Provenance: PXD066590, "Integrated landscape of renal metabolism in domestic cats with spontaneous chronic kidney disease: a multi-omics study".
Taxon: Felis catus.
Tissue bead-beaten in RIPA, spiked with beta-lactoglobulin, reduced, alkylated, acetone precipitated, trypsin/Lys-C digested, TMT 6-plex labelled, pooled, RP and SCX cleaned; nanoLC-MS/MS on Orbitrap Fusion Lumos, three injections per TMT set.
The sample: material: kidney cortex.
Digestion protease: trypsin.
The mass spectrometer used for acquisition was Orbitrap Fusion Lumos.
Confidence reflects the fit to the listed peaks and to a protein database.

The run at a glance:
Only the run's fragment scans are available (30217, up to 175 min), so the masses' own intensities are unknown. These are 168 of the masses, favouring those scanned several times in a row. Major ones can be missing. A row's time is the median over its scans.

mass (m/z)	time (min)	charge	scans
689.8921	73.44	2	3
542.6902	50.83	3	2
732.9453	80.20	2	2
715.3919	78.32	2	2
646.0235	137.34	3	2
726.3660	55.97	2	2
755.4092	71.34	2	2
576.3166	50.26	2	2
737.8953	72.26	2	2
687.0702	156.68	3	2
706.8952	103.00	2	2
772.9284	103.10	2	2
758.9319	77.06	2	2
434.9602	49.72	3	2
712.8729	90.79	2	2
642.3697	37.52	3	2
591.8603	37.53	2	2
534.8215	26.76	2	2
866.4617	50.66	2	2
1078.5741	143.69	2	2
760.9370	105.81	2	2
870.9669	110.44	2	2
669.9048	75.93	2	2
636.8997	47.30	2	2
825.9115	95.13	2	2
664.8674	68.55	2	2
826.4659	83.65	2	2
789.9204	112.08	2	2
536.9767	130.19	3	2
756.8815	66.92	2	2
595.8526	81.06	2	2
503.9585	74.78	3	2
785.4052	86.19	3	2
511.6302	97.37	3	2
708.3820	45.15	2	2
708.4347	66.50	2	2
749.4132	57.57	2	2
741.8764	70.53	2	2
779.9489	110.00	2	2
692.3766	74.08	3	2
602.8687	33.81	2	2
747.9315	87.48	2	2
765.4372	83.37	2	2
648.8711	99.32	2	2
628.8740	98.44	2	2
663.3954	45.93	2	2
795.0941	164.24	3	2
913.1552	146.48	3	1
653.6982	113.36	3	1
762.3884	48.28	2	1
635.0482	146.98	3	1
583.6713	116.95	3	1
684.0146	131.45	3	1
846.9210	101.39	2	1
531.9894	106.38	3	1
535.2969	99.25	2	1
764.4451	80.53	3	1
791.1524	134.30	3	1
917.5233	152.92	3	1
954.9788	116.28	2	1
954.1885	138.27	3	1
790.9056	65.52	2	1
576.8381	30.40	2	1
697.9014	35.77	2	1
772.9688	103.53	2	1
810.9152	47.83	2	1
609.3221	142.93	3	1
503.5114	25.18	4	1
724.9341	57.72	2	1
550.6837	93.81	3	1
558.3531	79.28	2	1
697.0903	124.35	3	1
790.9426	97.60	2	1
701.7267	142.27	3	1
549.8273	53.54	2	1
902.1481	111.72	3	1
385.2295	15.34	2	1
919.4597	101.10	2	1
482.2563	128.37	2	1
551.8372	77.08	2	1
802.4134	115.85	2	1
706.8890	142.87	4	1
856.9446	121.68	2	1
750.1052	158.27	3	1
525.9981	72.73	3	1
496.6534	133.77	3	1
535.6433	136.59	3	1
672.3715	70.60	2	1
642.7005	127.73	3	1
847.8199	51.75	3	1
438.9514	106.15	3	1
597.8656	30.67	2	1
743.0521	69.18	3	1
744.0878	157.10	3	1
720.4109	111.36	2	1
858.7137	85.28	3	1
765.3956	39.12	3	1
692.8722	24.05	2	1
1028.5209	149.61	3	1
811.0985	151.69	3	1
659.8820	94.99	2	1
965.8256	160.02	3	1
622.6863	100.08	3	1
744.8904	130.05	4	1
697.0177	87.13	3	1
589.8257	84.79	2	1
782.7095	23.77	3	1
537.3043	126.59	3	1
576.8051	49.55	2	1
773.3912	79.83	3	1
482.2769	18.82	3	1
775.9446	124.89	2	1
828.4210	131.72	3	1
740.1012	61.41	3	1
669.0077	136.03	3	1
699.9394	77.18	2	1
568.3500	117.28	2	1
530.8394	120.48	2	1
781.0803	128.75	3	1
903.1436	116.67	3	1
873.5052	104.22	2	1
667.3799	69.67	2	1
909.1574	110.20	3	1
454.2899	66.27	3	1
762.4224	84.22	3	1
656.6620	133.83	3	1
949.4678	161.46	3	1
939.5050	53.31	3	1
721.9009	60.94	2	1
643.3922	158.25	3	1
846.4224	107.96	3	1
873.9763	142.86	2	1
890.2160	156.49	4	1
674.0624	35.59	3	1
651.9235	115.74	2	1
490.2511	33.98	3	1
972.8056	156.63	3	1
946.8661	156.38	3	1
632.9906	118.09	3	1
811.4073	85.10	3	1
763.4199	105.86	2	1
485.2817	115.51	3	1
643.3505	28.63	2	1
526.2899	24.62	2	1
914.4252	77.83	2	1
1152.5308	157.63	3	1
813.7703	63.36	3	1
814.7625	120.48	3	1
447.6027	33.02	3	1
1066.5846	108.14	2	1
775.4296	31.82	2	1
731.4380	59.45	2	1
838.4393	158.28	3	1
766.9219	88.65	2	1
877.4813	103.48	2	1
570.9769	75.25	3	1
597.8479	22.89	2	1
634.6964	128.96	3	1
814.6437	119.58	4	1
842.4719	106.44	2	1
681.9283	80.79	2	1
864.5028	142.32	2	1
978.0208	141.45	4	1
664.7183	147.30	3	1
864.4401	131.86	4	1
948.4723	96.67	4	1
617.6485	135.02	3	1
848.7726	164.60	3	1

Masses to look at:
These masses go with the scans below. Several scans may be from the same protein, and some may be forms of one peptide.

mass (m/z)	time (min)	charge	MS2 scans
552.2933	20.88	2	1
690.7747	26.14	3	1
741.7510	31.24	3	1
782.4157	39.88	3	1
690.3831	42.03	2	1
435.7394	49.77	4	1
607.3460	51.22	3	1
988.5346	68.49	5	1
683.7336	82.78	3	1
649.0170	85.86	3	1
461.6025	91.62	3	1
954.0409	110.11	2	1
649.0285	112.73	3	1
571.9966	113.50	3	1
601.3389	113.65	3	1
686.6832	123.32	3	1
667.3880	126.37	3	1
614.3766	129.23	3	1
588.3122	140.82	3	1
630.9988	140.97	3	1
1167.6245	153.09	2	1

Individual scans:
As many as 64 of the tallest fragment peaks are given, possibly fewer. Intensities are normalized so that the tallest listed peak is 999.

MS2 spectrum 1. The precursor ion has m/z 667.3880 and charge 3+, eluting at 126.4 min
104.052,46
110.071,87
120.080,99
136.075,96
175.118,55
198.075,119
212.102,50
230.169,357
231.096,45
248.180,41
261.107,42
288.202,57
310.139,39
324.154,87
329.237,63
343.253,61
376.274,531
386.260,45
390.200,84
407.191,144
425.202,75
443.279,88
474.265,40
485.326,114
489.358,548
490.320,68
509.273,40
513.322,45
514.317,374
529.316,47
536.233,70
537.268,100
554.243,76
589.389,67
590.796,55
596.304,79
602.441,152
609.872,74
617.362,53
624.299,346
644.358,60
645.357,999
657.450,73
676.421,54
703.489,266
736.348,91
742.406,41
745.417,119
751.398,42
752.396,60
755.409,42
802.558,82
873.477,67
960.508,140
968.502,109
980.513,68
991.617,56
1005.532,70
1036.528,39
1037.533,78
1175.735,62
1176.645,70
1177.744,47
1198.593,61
Fragment annotation: 376.274 y1, 489.358 y2, 602.441 y3, 703.489 y4, 802.558 y5, 443.279 b2, 514.317 b3, 645.357 b4, 742.406 b5, 968.502 b7, 1198.593 b9, 617.362 a4, 231.096 int(ET), 324.154 int(PPE), 425.202 int(PPET), 554.243 int(PPETE), 104.052 imm. M, 230.169 whole tag
ID: [TMT6plex]-NVAMPPETEVTLIK[TMT6plex] (secure)

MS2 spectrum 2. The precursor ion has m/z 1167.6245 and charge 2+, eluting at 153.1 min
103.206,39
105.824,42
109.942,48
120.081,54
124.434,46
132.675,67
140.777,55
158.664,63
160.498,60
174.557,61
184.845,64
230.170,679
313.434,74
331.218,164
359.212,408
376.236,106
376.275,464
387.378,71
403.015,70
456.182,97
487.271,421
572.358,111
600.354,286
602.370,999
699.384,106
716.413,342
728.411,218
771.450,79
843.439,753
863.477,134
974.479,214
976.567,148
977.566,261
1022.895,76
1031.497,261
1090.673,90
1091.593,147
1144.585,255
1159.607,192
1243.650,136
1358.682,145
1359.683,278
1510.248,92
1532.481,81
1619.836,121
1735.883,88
Fragment annotation: 376.275 y1, 602.370 y3, 716.413 y4, 863.477 y5, 976.567 y6, 1091.593 y7, 359.212 b1, 487.271 b2, 600.354 b3, 728.411 b4, 843.439 b5, 974.479 b6, 1031.497 b7, 1144.585 b8, 1243.650 b9, 1358.682 b10, 699.384 y4-17, 331.218 a1, 572.358 a3, 120.081 imm. F, 230.170 whole tag
ID: [TMT6plex]-EQLQDMGLVDLFNPEK[TMT6plex] (secure)

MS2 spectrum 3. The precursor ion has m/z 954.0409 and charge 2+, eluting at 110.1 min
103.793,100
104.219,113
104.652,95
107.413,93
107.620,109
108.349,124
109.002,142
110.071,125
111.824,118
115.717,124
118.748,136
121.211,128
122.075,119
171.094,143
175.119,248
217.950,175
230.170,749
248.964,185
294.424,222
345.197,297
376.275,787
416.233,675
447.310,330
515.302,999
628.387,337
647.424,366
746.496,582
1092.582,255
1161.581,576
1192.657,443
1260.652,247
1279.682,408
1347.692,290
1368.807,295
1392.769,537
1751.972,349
Fragment annotation: 376.275 y1, 447.310 y2, 647.424 y4, 746.496 y5, 1192.657 y9, 1279.682 y10, 1392.769 y11, 345.197 b1, 416.233 b2, 515.302 b3, 628.387 b4, 1161.581 b9, 1260.652 b10, 1347.692 b11, 230.170 whole tag
ID: [TMT6plex]-DAVLSTETDVSLAK[TMT6plex] (secure)

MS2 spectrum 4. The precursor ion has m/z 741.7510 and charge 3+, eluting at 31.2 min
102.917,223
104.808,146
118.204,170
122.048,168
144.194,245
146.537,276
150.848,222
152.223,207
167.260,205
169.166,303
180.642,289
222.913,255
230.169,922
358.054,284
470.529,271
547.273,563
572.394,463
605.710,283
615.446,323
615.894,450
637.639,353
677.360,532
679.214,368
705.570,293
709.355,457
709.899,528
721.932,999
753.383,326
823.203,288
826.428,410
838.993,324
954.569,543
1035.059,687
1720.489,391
Fragment annotation: 572.394 y3, 615.894 y7(2+), 721.932 y9(2+), 838.993 y11(2+), 547.273 b3, 826.428 b11(2+), 230.169 whole tag
ID: [TMT6plex]-DMAPHPDTEK[TMT6plex]APVK[TMT6plex] (probable)

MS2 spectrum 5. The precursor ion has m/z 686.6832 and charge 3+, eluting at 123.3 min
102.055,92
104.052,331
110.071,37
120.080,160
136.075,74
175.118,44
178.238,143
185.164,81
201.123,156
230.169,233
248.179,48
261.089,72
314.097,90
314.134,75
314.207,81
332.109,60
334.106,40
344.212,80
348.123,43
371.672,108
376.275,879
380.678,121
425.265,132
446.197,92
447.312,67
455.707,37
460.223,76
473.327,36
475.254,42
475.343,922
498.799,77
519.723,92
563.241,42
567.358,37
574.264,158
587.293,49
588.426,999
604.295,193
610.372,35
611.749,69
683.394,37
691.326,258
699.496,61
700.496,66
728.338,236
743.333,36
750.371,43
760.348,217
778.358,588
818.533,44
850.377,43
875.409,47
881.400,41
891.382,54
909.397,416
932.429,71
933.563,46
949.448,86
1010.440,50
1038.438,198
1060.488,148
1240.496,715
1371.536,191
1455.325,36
Fragment annotation: 376.275 y1, 475.343 y2, 588.426 y3, 818.533 y5, 933.563 y6, 344.212 b1, 475.254 b2, 604.295 b3, 691.326 b4, 778.358 b5, 909.397 b6, 1038.438 b7, 1240.496 b9, 1371.536 b10, 760.348 b5-18, 891.382 b6-18, 881.400 a6, 1010.440 a7, 261.089 int(ME), 314.097 int(ESD-18), 332.109 int(ESD), 334.106 int(SDM), 348.123 int(MES), 102.055 imm. E, 104.052 imm. M, 230.169 whole tag
ID: [TMT6plex]-NMESSMESDMVLVK[TMT6plex] (secure)

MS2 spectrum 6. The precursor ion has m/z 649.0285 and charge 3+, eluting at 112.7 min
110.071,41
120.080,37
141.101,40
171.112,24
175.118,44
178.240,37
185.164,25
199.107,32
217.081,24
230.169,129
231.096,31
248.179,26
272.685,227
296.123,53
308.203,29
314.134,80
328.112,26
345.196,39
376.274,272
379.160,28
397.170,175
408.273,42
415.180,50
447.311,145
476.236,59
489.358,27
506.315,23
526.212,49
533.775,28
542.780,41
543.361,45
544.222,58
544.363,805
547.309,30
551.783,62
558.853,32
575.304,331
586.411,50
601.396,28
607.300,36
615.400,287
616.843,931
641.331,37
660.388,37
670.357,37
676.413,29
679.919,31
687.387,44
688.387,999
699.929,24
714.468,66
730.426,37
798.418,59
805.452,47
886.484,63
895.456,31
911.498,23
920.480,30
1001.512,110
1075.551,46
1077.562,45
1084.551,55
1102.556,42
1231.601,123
Fragment annotation: 376.274 y1, 447.311 y2, 544.363 y3, 272.685 y3(2+), 615.400 y4, 308.203 y4(2+), 714.468 y5, 345.196 b1, 476.236 b2, 575.304 b3, 688.387 b4, 886.484 b6, 1001.512 b7, 1102.556 b8, 1231.601 b9, 1084.551 b8-18, 547.309 a3, 660.388 a4, 171.112 int(VA), 199.107 int(PT), 217.081 int(TD), 231.096 int(TE), 296.123 int(PTD-18), 314.134 int(PTD), 415.180 int(PTDT), 544.222 int(PTDTE), 230.169 whole tag
ID: [TMT6plex]-DMVLPTDTEVAPAK[TMT6plex] (secure)

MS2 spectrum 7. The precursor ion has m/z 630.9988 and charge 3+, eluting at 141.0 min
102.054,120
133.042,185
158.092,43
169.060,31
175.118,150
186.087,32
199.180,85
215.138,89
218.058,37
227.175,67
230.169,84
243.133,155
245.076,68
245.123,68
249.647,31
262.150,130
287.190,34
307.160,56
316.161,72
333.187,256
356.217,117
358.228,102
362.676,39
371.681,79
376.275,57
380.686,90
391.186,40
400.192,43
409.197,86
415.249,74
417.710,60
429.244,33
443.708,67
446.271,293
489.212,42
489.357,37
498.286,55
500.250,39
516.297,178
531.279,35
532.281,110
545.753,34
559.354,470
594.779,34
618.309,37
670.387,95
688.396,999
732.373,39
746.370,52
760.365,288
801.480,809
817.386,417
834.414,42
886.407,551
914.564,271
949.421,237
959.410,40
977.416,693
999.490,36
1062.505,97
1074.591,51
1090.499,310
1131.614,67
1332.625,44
Fragment annotation: 175.118 y1, 262.150 y2, 333.187 y3, 446.271 y4, 559.354 y5, 688.396 y6, 801.480 y7, 914.564 y8, 1074.591 y9, 1131.614 y10, 287.190 b1, 358.228 b2, 415.249 b3, 516.297 b4, 760.365 b6, 817.386 b7, 977.416 b8, 1090.499 b9, 1332.625 b11, 158.092 y1-17, 245.123 y2-17, 316.161 y3-17, 429.244 y4-17, 670.387 y6-18, 498.286 b4-18, 959.410 b8-18, 732.373 a6, 949.421 a8, 1062.505 a9, 199.180 int(LI-28), 215.138 int(IE-28), 218.058 int(GC[Carbamidomethyl]), 227.175 int(LI), 243.133 int(IE), 245.076 int(DE), 356.217 int(LIE), 102.054 imm. E, 133.042 imm. C(cam), 230.169 whole tag
ID: [TMT6plex]-GAGTDEGC[Carbamidomethyl]LIEILASR (secure)

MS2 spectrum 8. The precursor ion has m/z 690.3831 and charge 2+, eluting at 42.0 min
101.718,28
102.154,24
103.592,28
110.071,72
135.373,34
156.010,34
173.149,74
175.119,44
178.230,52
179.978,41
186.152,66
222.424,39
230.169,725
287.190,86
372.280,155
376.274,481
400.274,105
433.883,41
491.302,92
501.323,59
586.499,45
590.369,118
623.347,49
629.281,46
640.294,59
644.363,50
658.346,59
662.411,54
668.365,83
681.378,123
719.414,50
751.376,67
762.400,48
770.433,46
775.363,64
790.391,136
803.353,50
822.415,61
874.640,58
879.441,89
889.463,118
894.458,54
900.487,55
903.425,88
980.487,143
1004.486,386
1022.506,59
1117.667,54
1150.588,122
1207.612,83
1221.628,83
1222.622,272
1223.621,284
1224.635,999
Fragment annotation: 376.274 y1, 491.302 y2, 590.369 y3, 719.414 y4, 879.441 y5, 980.487 y6, 287.190 b1, 400.274 b2, 501.323 b3, 790.391 b5, 889.463 b6, 1004.486 b7, 372.280 a2, 762.400 a5, 681.378 prec-18(2+), 230.169 whole tag
ID: [TMT6plex]-GLTC[Carbamidomethyl]EVDK[TMT6plex] (secure)

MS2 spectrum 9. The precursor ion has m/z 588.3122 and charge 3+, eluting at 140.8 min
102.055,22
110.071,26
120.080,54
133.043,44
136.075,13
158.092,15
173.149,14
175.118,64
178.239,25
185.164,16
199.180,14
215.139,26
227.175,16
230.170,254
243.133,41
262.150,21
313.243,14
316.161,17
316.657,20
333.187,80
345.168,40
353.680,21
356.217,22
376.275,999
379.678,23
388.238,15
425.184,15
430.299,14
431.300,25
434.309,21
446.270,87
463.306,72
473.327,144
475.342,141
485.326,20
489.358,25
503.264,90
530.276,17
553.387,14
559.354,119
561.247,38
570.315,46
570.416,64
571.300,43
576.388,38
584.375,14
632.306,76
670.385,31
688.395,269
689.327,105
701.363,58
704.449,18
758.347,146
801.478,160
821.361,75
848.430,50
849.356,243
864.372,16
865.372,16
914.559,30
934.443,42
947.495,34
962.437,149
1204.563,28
Compared with scan 7, this peptide measures about 128.06 Da lighter. Recurring here: that scan's y1, y2, y3, y4, y5, y6, y7 and y8. Shifted by that mass: that scan's b4 to 388.238 (b2 here), b6 to 632.306 (b4 here), b7 to 689.327 (b5 here), b8 to 849.356 (b6 here), b9 to 962.437 (b7 here).
Fragment annotation: 175.118 y1, 262.150 y2, 333.187 y3, 446.270 y4, 559.354 y5, 688.395 y6, 801.478 y7, 914.559 y8, 388.238 b2, 503.264 b3, 632.306 b4, 689.327 b5, 849.356 b6, 962.437 b7, 1204.563 b9, 158.092 y1-17, 316.161 y3-17, 670.385 y6-18, 821.361 a6, 934.443 a7, 356.217 int(LIE), 102.055 imm. E, 133.043 imm. C(cam), 230.170 whole tag
ID: [TMT6plex]-GTDEGC[Carbamidomethyl]LIEILASR (secure)

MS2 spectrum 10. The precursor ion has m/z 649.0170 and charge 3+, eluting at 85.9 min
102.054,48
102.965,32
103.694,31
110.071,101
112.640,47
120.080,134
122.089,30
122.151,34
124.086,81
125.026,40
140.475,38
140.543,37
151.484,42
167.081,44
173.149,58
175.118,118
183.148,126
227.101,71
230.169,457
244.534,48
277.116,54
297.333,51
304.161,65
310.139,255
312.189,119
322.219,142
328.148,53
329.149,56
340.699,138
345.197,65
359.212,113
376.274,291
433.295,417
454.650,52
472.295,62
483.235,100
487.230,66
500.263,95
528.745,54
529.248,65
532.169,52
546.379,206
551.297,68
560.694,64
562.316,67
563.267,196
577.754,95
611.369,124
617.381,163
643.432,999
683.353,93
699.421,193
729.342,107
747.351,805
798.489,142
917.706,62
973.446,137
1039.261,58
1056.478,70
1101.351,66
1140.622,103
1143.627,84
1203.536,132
Fragment annotation: 376.274 y1, 433.295 y2, 546.379 y3, 643.432 y4, 322.219 y4(2+), 345.197 b1, 563.267 b3, 747.351 b5, 973.446 b7, 1203.536 b9, 683.353 b5-64, 729.342 b5-18, 1056.478 b8-18, 227.101 int(PE), 310.139 int(PET-18), 328.148 int(PET), 102.054 imm. E, 230.169 whole tag
ID: [TMT6plex]-DM[Oxidation]APSPETEVPLGK[TMT6plex] (secure)

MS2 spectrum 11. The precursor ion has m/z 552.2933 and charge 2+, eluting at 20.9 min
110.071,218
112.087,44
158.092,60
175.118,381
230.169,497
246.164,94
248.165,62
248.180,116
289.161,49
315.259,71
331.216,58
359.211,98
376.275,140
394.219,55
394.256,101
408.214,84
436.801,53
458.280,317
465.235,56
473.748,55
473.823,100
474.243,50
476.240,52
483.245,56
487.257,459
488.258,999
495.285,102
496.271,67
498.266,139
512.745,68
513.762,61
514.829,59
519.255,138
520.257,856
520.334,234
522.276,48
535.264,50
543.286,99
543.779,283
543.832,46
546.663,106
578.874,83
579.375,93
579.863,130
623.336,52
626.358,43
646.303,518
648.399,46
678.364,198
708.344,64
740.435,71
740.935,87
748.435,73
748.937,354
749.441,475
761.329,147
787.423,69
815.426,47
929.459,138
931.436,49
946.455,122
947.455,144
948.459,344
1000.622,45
Fragment annotation: 175.118 y1, 289.161 y2, 483.245 y4, 646.303 y5, 761.329 y6, 458.280 b2, 678.364 b4, 815.426 b5, 408.214 b5(2+), 929.459 b6, 465.235 b6(2+), 158.092 y1-17, 315.259 a1, 787.423 a5, 543.286 prec-18(2+), 543.779 prec-17(2+), 110.071 imm. H, 112.087 imm. R-17, 230.169 whole tag
ID: [TMT6plex]-IDYGHNR (secure)

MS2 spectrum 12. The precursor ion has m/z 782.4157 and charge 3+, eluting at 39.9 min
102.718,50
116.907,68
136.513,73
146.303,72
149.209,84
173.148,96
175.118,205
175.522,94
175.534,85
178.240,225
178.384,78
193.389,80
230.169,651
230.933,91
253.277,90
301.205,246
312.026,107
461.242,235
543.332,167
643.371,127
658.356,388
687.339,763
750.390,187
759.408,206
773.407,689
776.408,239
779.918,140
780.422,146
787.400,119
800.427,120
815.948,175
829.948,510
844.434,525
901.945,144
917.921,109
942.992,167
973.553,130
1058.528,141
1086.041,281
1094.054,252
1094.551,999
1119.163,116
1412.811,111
Fragment annotation: 175.118 y1, 461.242 y4, 687.339 y6, 800.427 y7, 643.371 y9(2+), 779.918 y12(2+), 901.945 y14(2+), 301.205 b1, 543.332 b3, 658.356 b4, 787.400 b5, 773.407 b10(2+), 829.948 b11(2+), 942.992 b13(2+), 759.408 a5, 776.408 prec-18(3+), 230.169 whole tag, 780.422 y12(2+)+i
ID: [TMT6plex]-AIEDEGSEQK[TMT6plex]IPEATNR (secure)

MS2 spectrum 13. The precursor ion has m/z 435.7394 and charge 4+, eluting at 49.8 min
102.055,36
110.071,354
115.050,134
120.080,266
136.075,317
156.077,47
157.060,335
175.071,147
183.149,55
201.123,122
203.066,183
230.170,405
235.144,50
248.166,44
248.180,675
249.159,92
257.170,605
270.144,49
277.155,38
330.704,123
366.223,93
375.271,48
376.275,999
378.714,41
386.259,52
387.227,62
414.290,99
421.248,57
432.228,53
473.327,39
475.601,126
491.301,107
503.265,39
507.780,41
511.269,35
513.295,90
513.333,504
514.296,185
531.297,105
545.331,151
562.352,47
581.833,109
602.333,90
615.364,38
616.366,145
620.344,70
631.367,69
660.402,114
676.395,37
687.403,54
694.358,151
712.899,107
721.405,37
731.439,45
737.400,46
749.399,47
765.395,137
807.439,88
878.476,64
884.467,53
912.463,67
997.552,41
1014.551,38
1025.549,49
Fragment annotation: 376.275 y1, 513.333 y2, 257.170 y2(2+), 660.402 y3, 330.704 y3(2+), 731.439 y4, 366.223 y4(2+), 432.228 b2, 807.439 b5, 1014.551 y7-18, 507.780 y7-18(2+), 175.071 int(SD-28), 203.066 int(SD), 249.159 int(LY-28), 277.155 int(LY), 110.071 imm. H, 120.080 imm. F, 136.075 imm. Y, 230.170 whole tag
ID: [TMT6plex]-SDLYVSDAFHK[TMT6plex] (secure)

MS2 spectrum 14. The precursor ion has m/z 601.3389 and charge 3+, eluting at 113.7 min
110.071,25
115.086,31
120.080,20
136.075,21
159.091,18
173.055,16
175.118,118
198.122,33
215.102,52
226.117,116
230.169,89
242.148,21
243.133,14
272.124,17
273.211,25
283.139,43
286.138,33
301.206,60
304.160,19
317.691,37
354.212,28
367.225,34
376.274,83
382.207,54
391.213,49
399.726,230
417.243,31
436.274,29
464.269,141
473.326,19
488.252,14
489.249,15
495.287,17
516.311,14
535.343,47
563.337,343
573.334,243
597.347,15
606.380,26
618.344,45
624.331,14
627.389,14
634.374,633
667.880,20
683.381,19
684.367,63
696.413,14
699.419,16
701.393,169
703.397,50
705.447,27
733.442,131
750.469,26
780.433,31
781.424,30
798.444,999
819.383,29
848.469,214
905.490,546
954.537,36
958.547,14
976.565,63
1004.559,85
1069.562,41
Fragment annotation: 175.118 y1, 304.160 y2, 417.243 y3, 516.311 y4, 573.334 y5, 701.393 y6, 798.444 y7, 399.726 y7(2+), 954.537 y9, 1069.562 y10, 301.206 b1, 464.269 b2, 563.337 b3, 634.374 b4, 733.442 b5, 848.469 b6, 905.490 b7, 1004.559 b8, 683.381 y6-18, 684.367 y6-17, 780.433 y7-18, 781.424 y7-17, 391.213 y7-17(2+), 273.211 a1, 436.274 a2, 535.343 a3, 606.380 a4, 705.447 a5, 976.565 a8, 173.055 int(DG), 198.122 int(PQ-28), 215.102 int(VD), 226.117 int(PQ), 243.133 int(LE), 272.124 int(VDG), 283.139 int(PQG), 286.138 int(AVD), 382.207 int(GVPQ), 495.287 int(PQGVL), 624.331 int(PQGVLE), 136.075 imm. Y, 230.169 whole tag
ID: [TMT6plex]-AYVAVDGVPQGVLER (secure)

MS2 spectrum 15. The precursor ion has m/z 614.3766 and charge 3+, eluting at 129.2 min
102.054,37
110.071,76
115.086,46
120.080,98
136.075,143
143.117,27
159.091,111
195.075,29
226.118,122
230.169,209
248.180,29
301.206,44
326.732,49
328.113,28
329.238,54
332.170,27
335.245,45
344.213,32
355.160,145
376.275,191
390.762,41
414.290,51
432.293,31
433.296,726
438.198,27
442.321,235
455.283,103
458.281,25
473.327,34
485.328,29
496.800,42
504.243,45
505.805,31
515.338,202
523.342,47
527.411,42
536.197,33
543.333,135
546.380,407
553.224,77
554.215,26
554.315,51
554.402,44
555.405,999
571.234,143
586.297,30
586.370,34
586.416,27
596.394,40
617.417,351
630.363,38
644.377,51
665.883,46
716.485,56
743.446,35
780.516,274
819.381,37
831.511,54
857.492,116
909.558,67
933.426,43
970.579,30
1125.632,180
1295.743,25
Fragment annotation: 376.275 y1, 433.296 y2, 546.380 y3, 617.417 y4, 716.485 y5, 831.511 y6, 329.238 b1, 442.321 b2, 555.405 b3, 780.516 b5, 909.558 b6, 1125.632 b8, 1295.743 b10, 527.411 a3, 226.118 int(PQ), 355.160 int(PQE), 571.234 int(PQETD), 102.054 imm. E, 230.169 whole tag
ID: [TMT6plex]-VLLPQETDVALGK[TMT6plex] (secure)

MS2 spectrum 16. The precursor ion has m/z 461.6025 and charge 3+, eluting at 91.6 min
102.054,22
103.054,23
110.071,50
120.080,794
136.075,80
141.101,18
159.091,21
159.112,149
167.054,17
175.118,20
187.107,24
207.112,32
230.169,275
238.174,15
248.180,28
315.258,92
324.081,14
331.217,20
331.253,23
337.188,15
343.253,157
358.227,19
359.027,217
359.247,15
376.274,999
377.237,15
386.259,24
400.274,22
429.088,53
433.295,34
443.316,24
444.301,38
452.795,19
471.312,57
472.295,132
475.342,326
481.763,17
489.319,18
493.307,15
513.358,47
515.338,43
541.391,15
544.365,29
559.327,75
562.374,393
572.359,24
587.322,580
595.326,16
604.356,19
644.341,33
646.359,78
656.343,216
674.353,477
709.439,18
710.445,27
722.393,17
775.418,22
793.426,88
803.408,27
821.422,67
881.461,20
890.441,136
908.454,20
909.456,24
Fragment annotation: 376.274 y1, 475.342 y2, 238.174 y2(2+), 562.374 y3, 709.439 y4, 343.253 b1, 472.295 b2, 587.322 b3, 674.353 b4, 821.422 b5, 908.454 b6, 359.247 y1-17, 544.365 y3-18, 656.343 b4-18, 803.408 b5-18, 890.441 b6-18, 315.258 a1, 444.301 a2, 559.327 a3, 646.359 a4, 793.426 a5, 159.112 int(SV-28), 187.107 int(SV), 102.054 imm. E, 120.080 imm. F, 230.169 whole tag
ID: [TMT6plex]-IEDSFSVK[TMT6plex] (secure)

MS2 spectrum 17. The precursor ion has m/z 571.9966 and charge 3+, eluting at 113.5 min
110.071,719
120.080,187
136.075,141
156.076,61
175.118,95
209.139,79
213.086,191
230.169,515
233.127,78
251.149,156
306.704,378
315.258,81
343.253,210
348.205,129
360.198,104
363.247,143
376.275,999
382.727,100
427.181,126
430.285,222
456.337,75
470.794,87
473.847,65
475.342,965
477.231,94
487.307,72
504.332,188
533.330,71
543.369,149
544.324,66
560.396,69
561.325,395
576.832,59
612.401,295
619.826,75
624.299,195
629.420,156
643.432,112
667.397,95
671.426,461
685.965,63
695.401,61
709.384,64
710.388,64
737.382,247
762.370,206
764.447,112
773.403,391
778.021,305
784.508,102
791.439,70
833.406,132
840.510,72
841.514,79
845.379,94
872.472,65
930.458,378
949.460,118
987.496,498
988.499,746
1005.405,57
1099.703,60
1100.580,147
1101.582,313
Fragment annotation: 175.118 y1, 360.198 y3, 762.370 y7, 833.406 y8, 930.458 y9, 430.285 b2, 543.369 b3, 671.426 b4, 784.508 b5, 643.432 a4, 230.169 whole tag
ID: [TMT6plex]-VTLQIPASSLDANR (probable)

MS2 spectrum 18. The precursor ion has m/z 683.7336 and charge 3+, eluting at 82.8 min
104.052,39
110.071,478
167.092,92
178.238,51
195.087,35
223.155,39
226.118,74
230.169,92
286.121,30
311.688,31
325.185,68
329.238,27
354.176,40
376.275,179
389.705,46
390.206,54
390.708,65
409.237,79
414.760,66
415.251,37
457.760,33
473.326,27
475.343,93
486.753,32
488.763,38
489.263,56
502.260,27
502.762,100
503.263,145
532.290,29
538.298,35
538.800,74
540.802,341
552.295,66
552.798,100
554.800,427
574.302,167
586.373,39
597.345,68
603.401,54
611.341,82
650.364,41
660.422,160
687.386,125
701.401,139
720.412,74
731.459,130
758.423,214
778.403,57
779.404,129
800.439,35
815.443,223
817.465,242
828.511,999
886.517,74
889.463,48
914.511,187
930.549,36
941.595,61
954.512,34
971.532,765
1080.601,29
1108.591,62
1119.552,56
Fragment annotation: 376.275 y1, 475.343 y2, 603.401 y4, 660.422 y5, 731.459 y6, 828.511 y7, 414.760 y7(2+), 941.595 y8, 329.238 b1, 586.373 b4, 701.401 b5, 815.443 b6, 914.511 b7, 971.532 b8, 1108.591 b9, 554.800 b9(2+), 611.341 b10(2+), 954.512 b8-17, 886.517 a7, 1080.601 a9, 167.092 int(GH-28), 195.087 int(GH), 226.118 int(PAG), 354.176 int(PAGGA), 110.071 imm. H, 230.169 whole tag
ID: [TMT6plex]-VGSLDNVGHLPAGGAVK[TMT6plex] (secure)
Probably co-isolated: [TMT6plex]-AASDIAMTELPPTHPIR/3 at m/z 683.71, with 574.302 b4, 687.386 b5, 720.412 y6, 758.423 b6, 817.465 y7, 889.463 b7, 930.549 y8, 1119.552 b9

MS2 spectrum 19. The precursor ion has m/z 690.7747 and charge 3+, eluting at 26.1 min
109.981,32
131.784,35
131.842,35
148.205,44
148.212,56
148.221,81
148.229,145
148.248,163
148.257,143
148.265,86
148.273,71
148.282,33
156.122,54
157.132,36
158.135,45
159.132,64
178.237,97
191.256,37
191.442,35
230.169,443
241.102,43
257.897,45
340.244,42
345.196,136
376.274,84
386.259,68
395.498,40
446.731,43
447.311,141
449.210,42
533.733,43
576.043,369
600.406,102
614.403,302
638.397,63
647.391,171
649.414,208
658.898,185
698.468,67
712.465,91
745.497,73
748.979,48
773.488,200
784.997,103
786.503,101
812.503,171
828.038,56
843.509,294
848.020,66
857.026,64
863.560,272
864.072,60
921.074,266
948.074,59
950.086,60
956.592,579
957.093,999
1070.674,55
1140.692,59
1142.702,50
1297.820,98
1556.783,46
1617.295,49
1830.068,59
Fragment annotation: 376.274 y1, 447.311 y2, 647.391 y4, 843.509 y6, 1297.820 y8, 649.414 y8(2+), 828.038 y9(2+), 863.560 y10(2+), 576.043 y10(3+), 345.196 b1, 773.488 b3, 614.403 b5(2+), 712.465 b7(2+), 812.503 b9(2+), 848.020 b10(2+), 745.497 a3, 230.169 whole tag
ID: [TMT6plex]-DAK[TMT6plex]PK[TMT6plex]PVAEAK[TMT6plex] (secure)

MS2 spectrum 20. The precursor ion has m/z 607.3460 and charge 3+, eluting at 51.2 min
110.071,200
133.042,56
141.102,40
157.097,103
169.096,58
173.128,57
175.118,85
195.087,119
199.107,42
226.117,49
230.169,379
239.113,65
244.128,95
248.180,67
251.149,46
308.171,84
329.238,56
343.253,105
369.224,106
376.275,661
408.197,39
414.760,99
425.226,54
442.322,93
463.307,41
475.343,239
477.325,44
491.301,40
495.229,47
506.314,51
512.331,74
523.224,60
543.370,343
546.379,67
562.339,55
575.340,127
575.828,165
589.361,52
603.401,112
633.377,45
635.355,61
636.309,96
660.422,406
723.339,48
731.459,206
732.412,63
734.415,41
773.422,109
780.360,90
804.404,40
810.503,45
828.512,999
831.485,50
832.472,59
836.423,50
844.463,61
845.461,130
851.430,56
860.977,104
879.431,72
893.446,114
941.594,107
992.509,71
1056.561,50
Against scan 18, the neutral mass is about 229.16 Da lighter. Recurring here: scan 18's y1, y2, y4, y5, y6, y7, y7(2+) and y8. Moved by the same mass: scan 18's b9 to 879.431.
Fragment annotation: 376.275 y1, 475.343 y2, 546.379 y3, 603.401 y4, 660.422 y5, 731.459 y6, 828.512 y7, 414.760 y7(2+), 941.594 y8, 732.412 y13(2+), 832.472 y15(2+), 860.977 y16(2+), 157.097 b2, 244.128 b3, 879.431 b9, 992.509 b10, 226.117 b3-18, 851.430 a9, 141.102 int(PA-28), 169.096 int(PA), 195.087 int(GH), 251.149 int(HL), 308.171 int(GHL), 408.197 int(NVGH), 110.071 imm. H, 230.169 whole tag
ID: VGSLDNVGHLPAGGAVK[TMT6plex] (secure)

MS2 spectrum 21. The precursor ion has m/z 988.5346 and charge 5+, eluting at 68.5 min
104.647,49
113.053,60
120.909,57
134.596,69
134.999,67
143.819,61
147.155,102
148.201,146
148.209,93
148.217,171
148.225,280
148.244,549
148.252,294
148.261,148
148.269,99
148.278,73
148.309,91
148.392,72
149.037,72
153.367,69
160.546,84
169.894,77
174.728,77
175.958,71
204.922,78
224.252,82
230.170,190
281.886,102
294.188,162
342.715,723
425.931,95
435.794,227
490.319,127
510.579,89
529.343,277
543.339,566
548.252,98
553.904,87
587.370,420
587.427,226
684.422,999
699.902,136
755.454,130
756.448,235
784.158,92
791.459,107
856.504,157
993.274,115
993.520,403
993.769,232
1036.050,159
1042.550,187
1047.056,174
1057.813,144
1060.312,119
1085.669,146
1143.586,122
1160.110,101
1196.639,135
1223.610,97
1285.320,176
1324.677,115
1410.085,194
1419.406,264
Fragment annotation: 490.319 y2, 587.370 y3, 294.188 y3(2+), 684.422 y4, 342.715 y4(2+), 755.454 y5, 856.504 y6, 1285.320 y34(3+), 587.427 b1, 435.794 b4(2+), 1085.669 b6, 543.339 b6(2+), 699.902 b9(2+), 756.448 b10(2+), 230.170 whole tag
ID: [TMT6plex]-K[TMT6plex]PVSSQPSELSSESSGISK[TMT6plex]PEEGRPAGSVTGNDITAPPNK[TMT6plex] (probable)

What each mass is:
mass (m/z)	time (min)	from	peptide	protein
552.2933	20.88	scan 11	[TMT6plex]-IDYGHNR	GLB1
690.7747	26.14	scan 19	[TMT6plex]-DAK[TMT6plex]PK[TMT6plex]PVAEAK[TMT6plex]	MAP4
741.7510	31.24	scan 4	[TMT6plex]-DMAPHPDTEK[TMT6plex]APVK[TMT6plex]	MAP4
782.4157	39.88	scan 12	[TMT6plex]-AIEDEGSEQK[TMT6plex]IPEATNR	SERPINC1
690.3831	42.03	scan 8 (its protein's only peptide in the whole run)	[TMT6plex]-GLTC[Carbamidomethyl]EVDK[TMT6plex]	YPEL2 (rests on one peptide)
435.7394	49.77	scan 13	[TMT6plex]-SDLYVSDAFHK[TMT6plex]	SERPINC1
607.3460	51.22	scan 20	VGSLDNVGHLPAGGAVK[TMT6plex]	MAP4
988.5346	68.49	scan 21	[TMT6plex]-K[TMT6plex]PVSSQPSELSSESSGISK[TMT6plex]PEEGRPAGSVTGNDITAPPNK[TMT6plex]	a variant or close relative of MAP4
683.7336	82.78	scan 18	[TMT6plex]-VGSLDNVGHLPAGGAVK[TMT6plex]	MAP4
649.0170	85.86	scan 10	[TMT6plex]-DM[Oxidation]APSPETEVPLGK[TMT6plex]	MAP4
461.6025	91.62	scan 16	[TMT6plex]-IEDSFSVK[TMT6plex]	SERPINC1
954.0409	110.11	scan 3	[TMT6plex]-DAVLSTETDVSLAK[TMT6plex]	MAP4
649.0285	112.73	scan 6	[TMT6plex]-DMVLPTDTEVAPAK[TMT6plex]	MAP4
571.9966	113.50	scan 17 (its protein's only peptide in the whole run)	[TMT6plex]-VTLQIPASSLDANR	KIF13B (rests on one peptide)
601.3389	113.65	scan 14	[TMT6plex]-AYVAVDGVPQGVLER	GLB1
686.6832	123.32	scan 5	[TMT6plex]-NMESSMESDMVLVK[TMT6plex]	MAP4
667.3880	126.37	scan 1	[TMT6plex]-NVAMPPETEVTLIK[TMT6plex]	MAP4
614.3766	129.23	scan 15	[TMT6plex]-VLLPQETDVALGK[TMT6plex]	MAP4
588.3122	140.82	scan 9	[TMT6plex]-GTDEGC[Carbamidomethyl]LIEILASR	ANXA5
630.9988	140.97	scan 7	[TMT6plex]-GAGTDEGC[Carbamidomethyl]LIEILASR	ANXA5
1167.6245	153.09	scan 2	[TMT6plex]-EQLQDMGLVDLFNPEK[TMT6plex]	SERPINC1

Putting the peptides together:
- Scans 1, 3, 4, 5, 6, 10, 15, 18, 19, 20 and 21: 10 peptides of Microtubule-associated protein (MAP4, A0ABI8AQJ9) or of its close relatives.
- Scans 2, 12, 13 and 16: 4 peptides of Serpin family C member 1 (SERPINC1, A0ABI7WBH0). These scans cover residues 62-78, 357-380 and 392-402 of its 449 residues.
- Scans 7 and 9: 2 peptides of Annexin (ANXA5, A0ABI7ZFW7). These scans cover residues 122-137 of its 340 residues.
- Scans 11 and 14: 2 peptides of Beta-galactosidase (GLB1, O19015). These scans cover residues 35-41 and 444-458 of its 669 residues.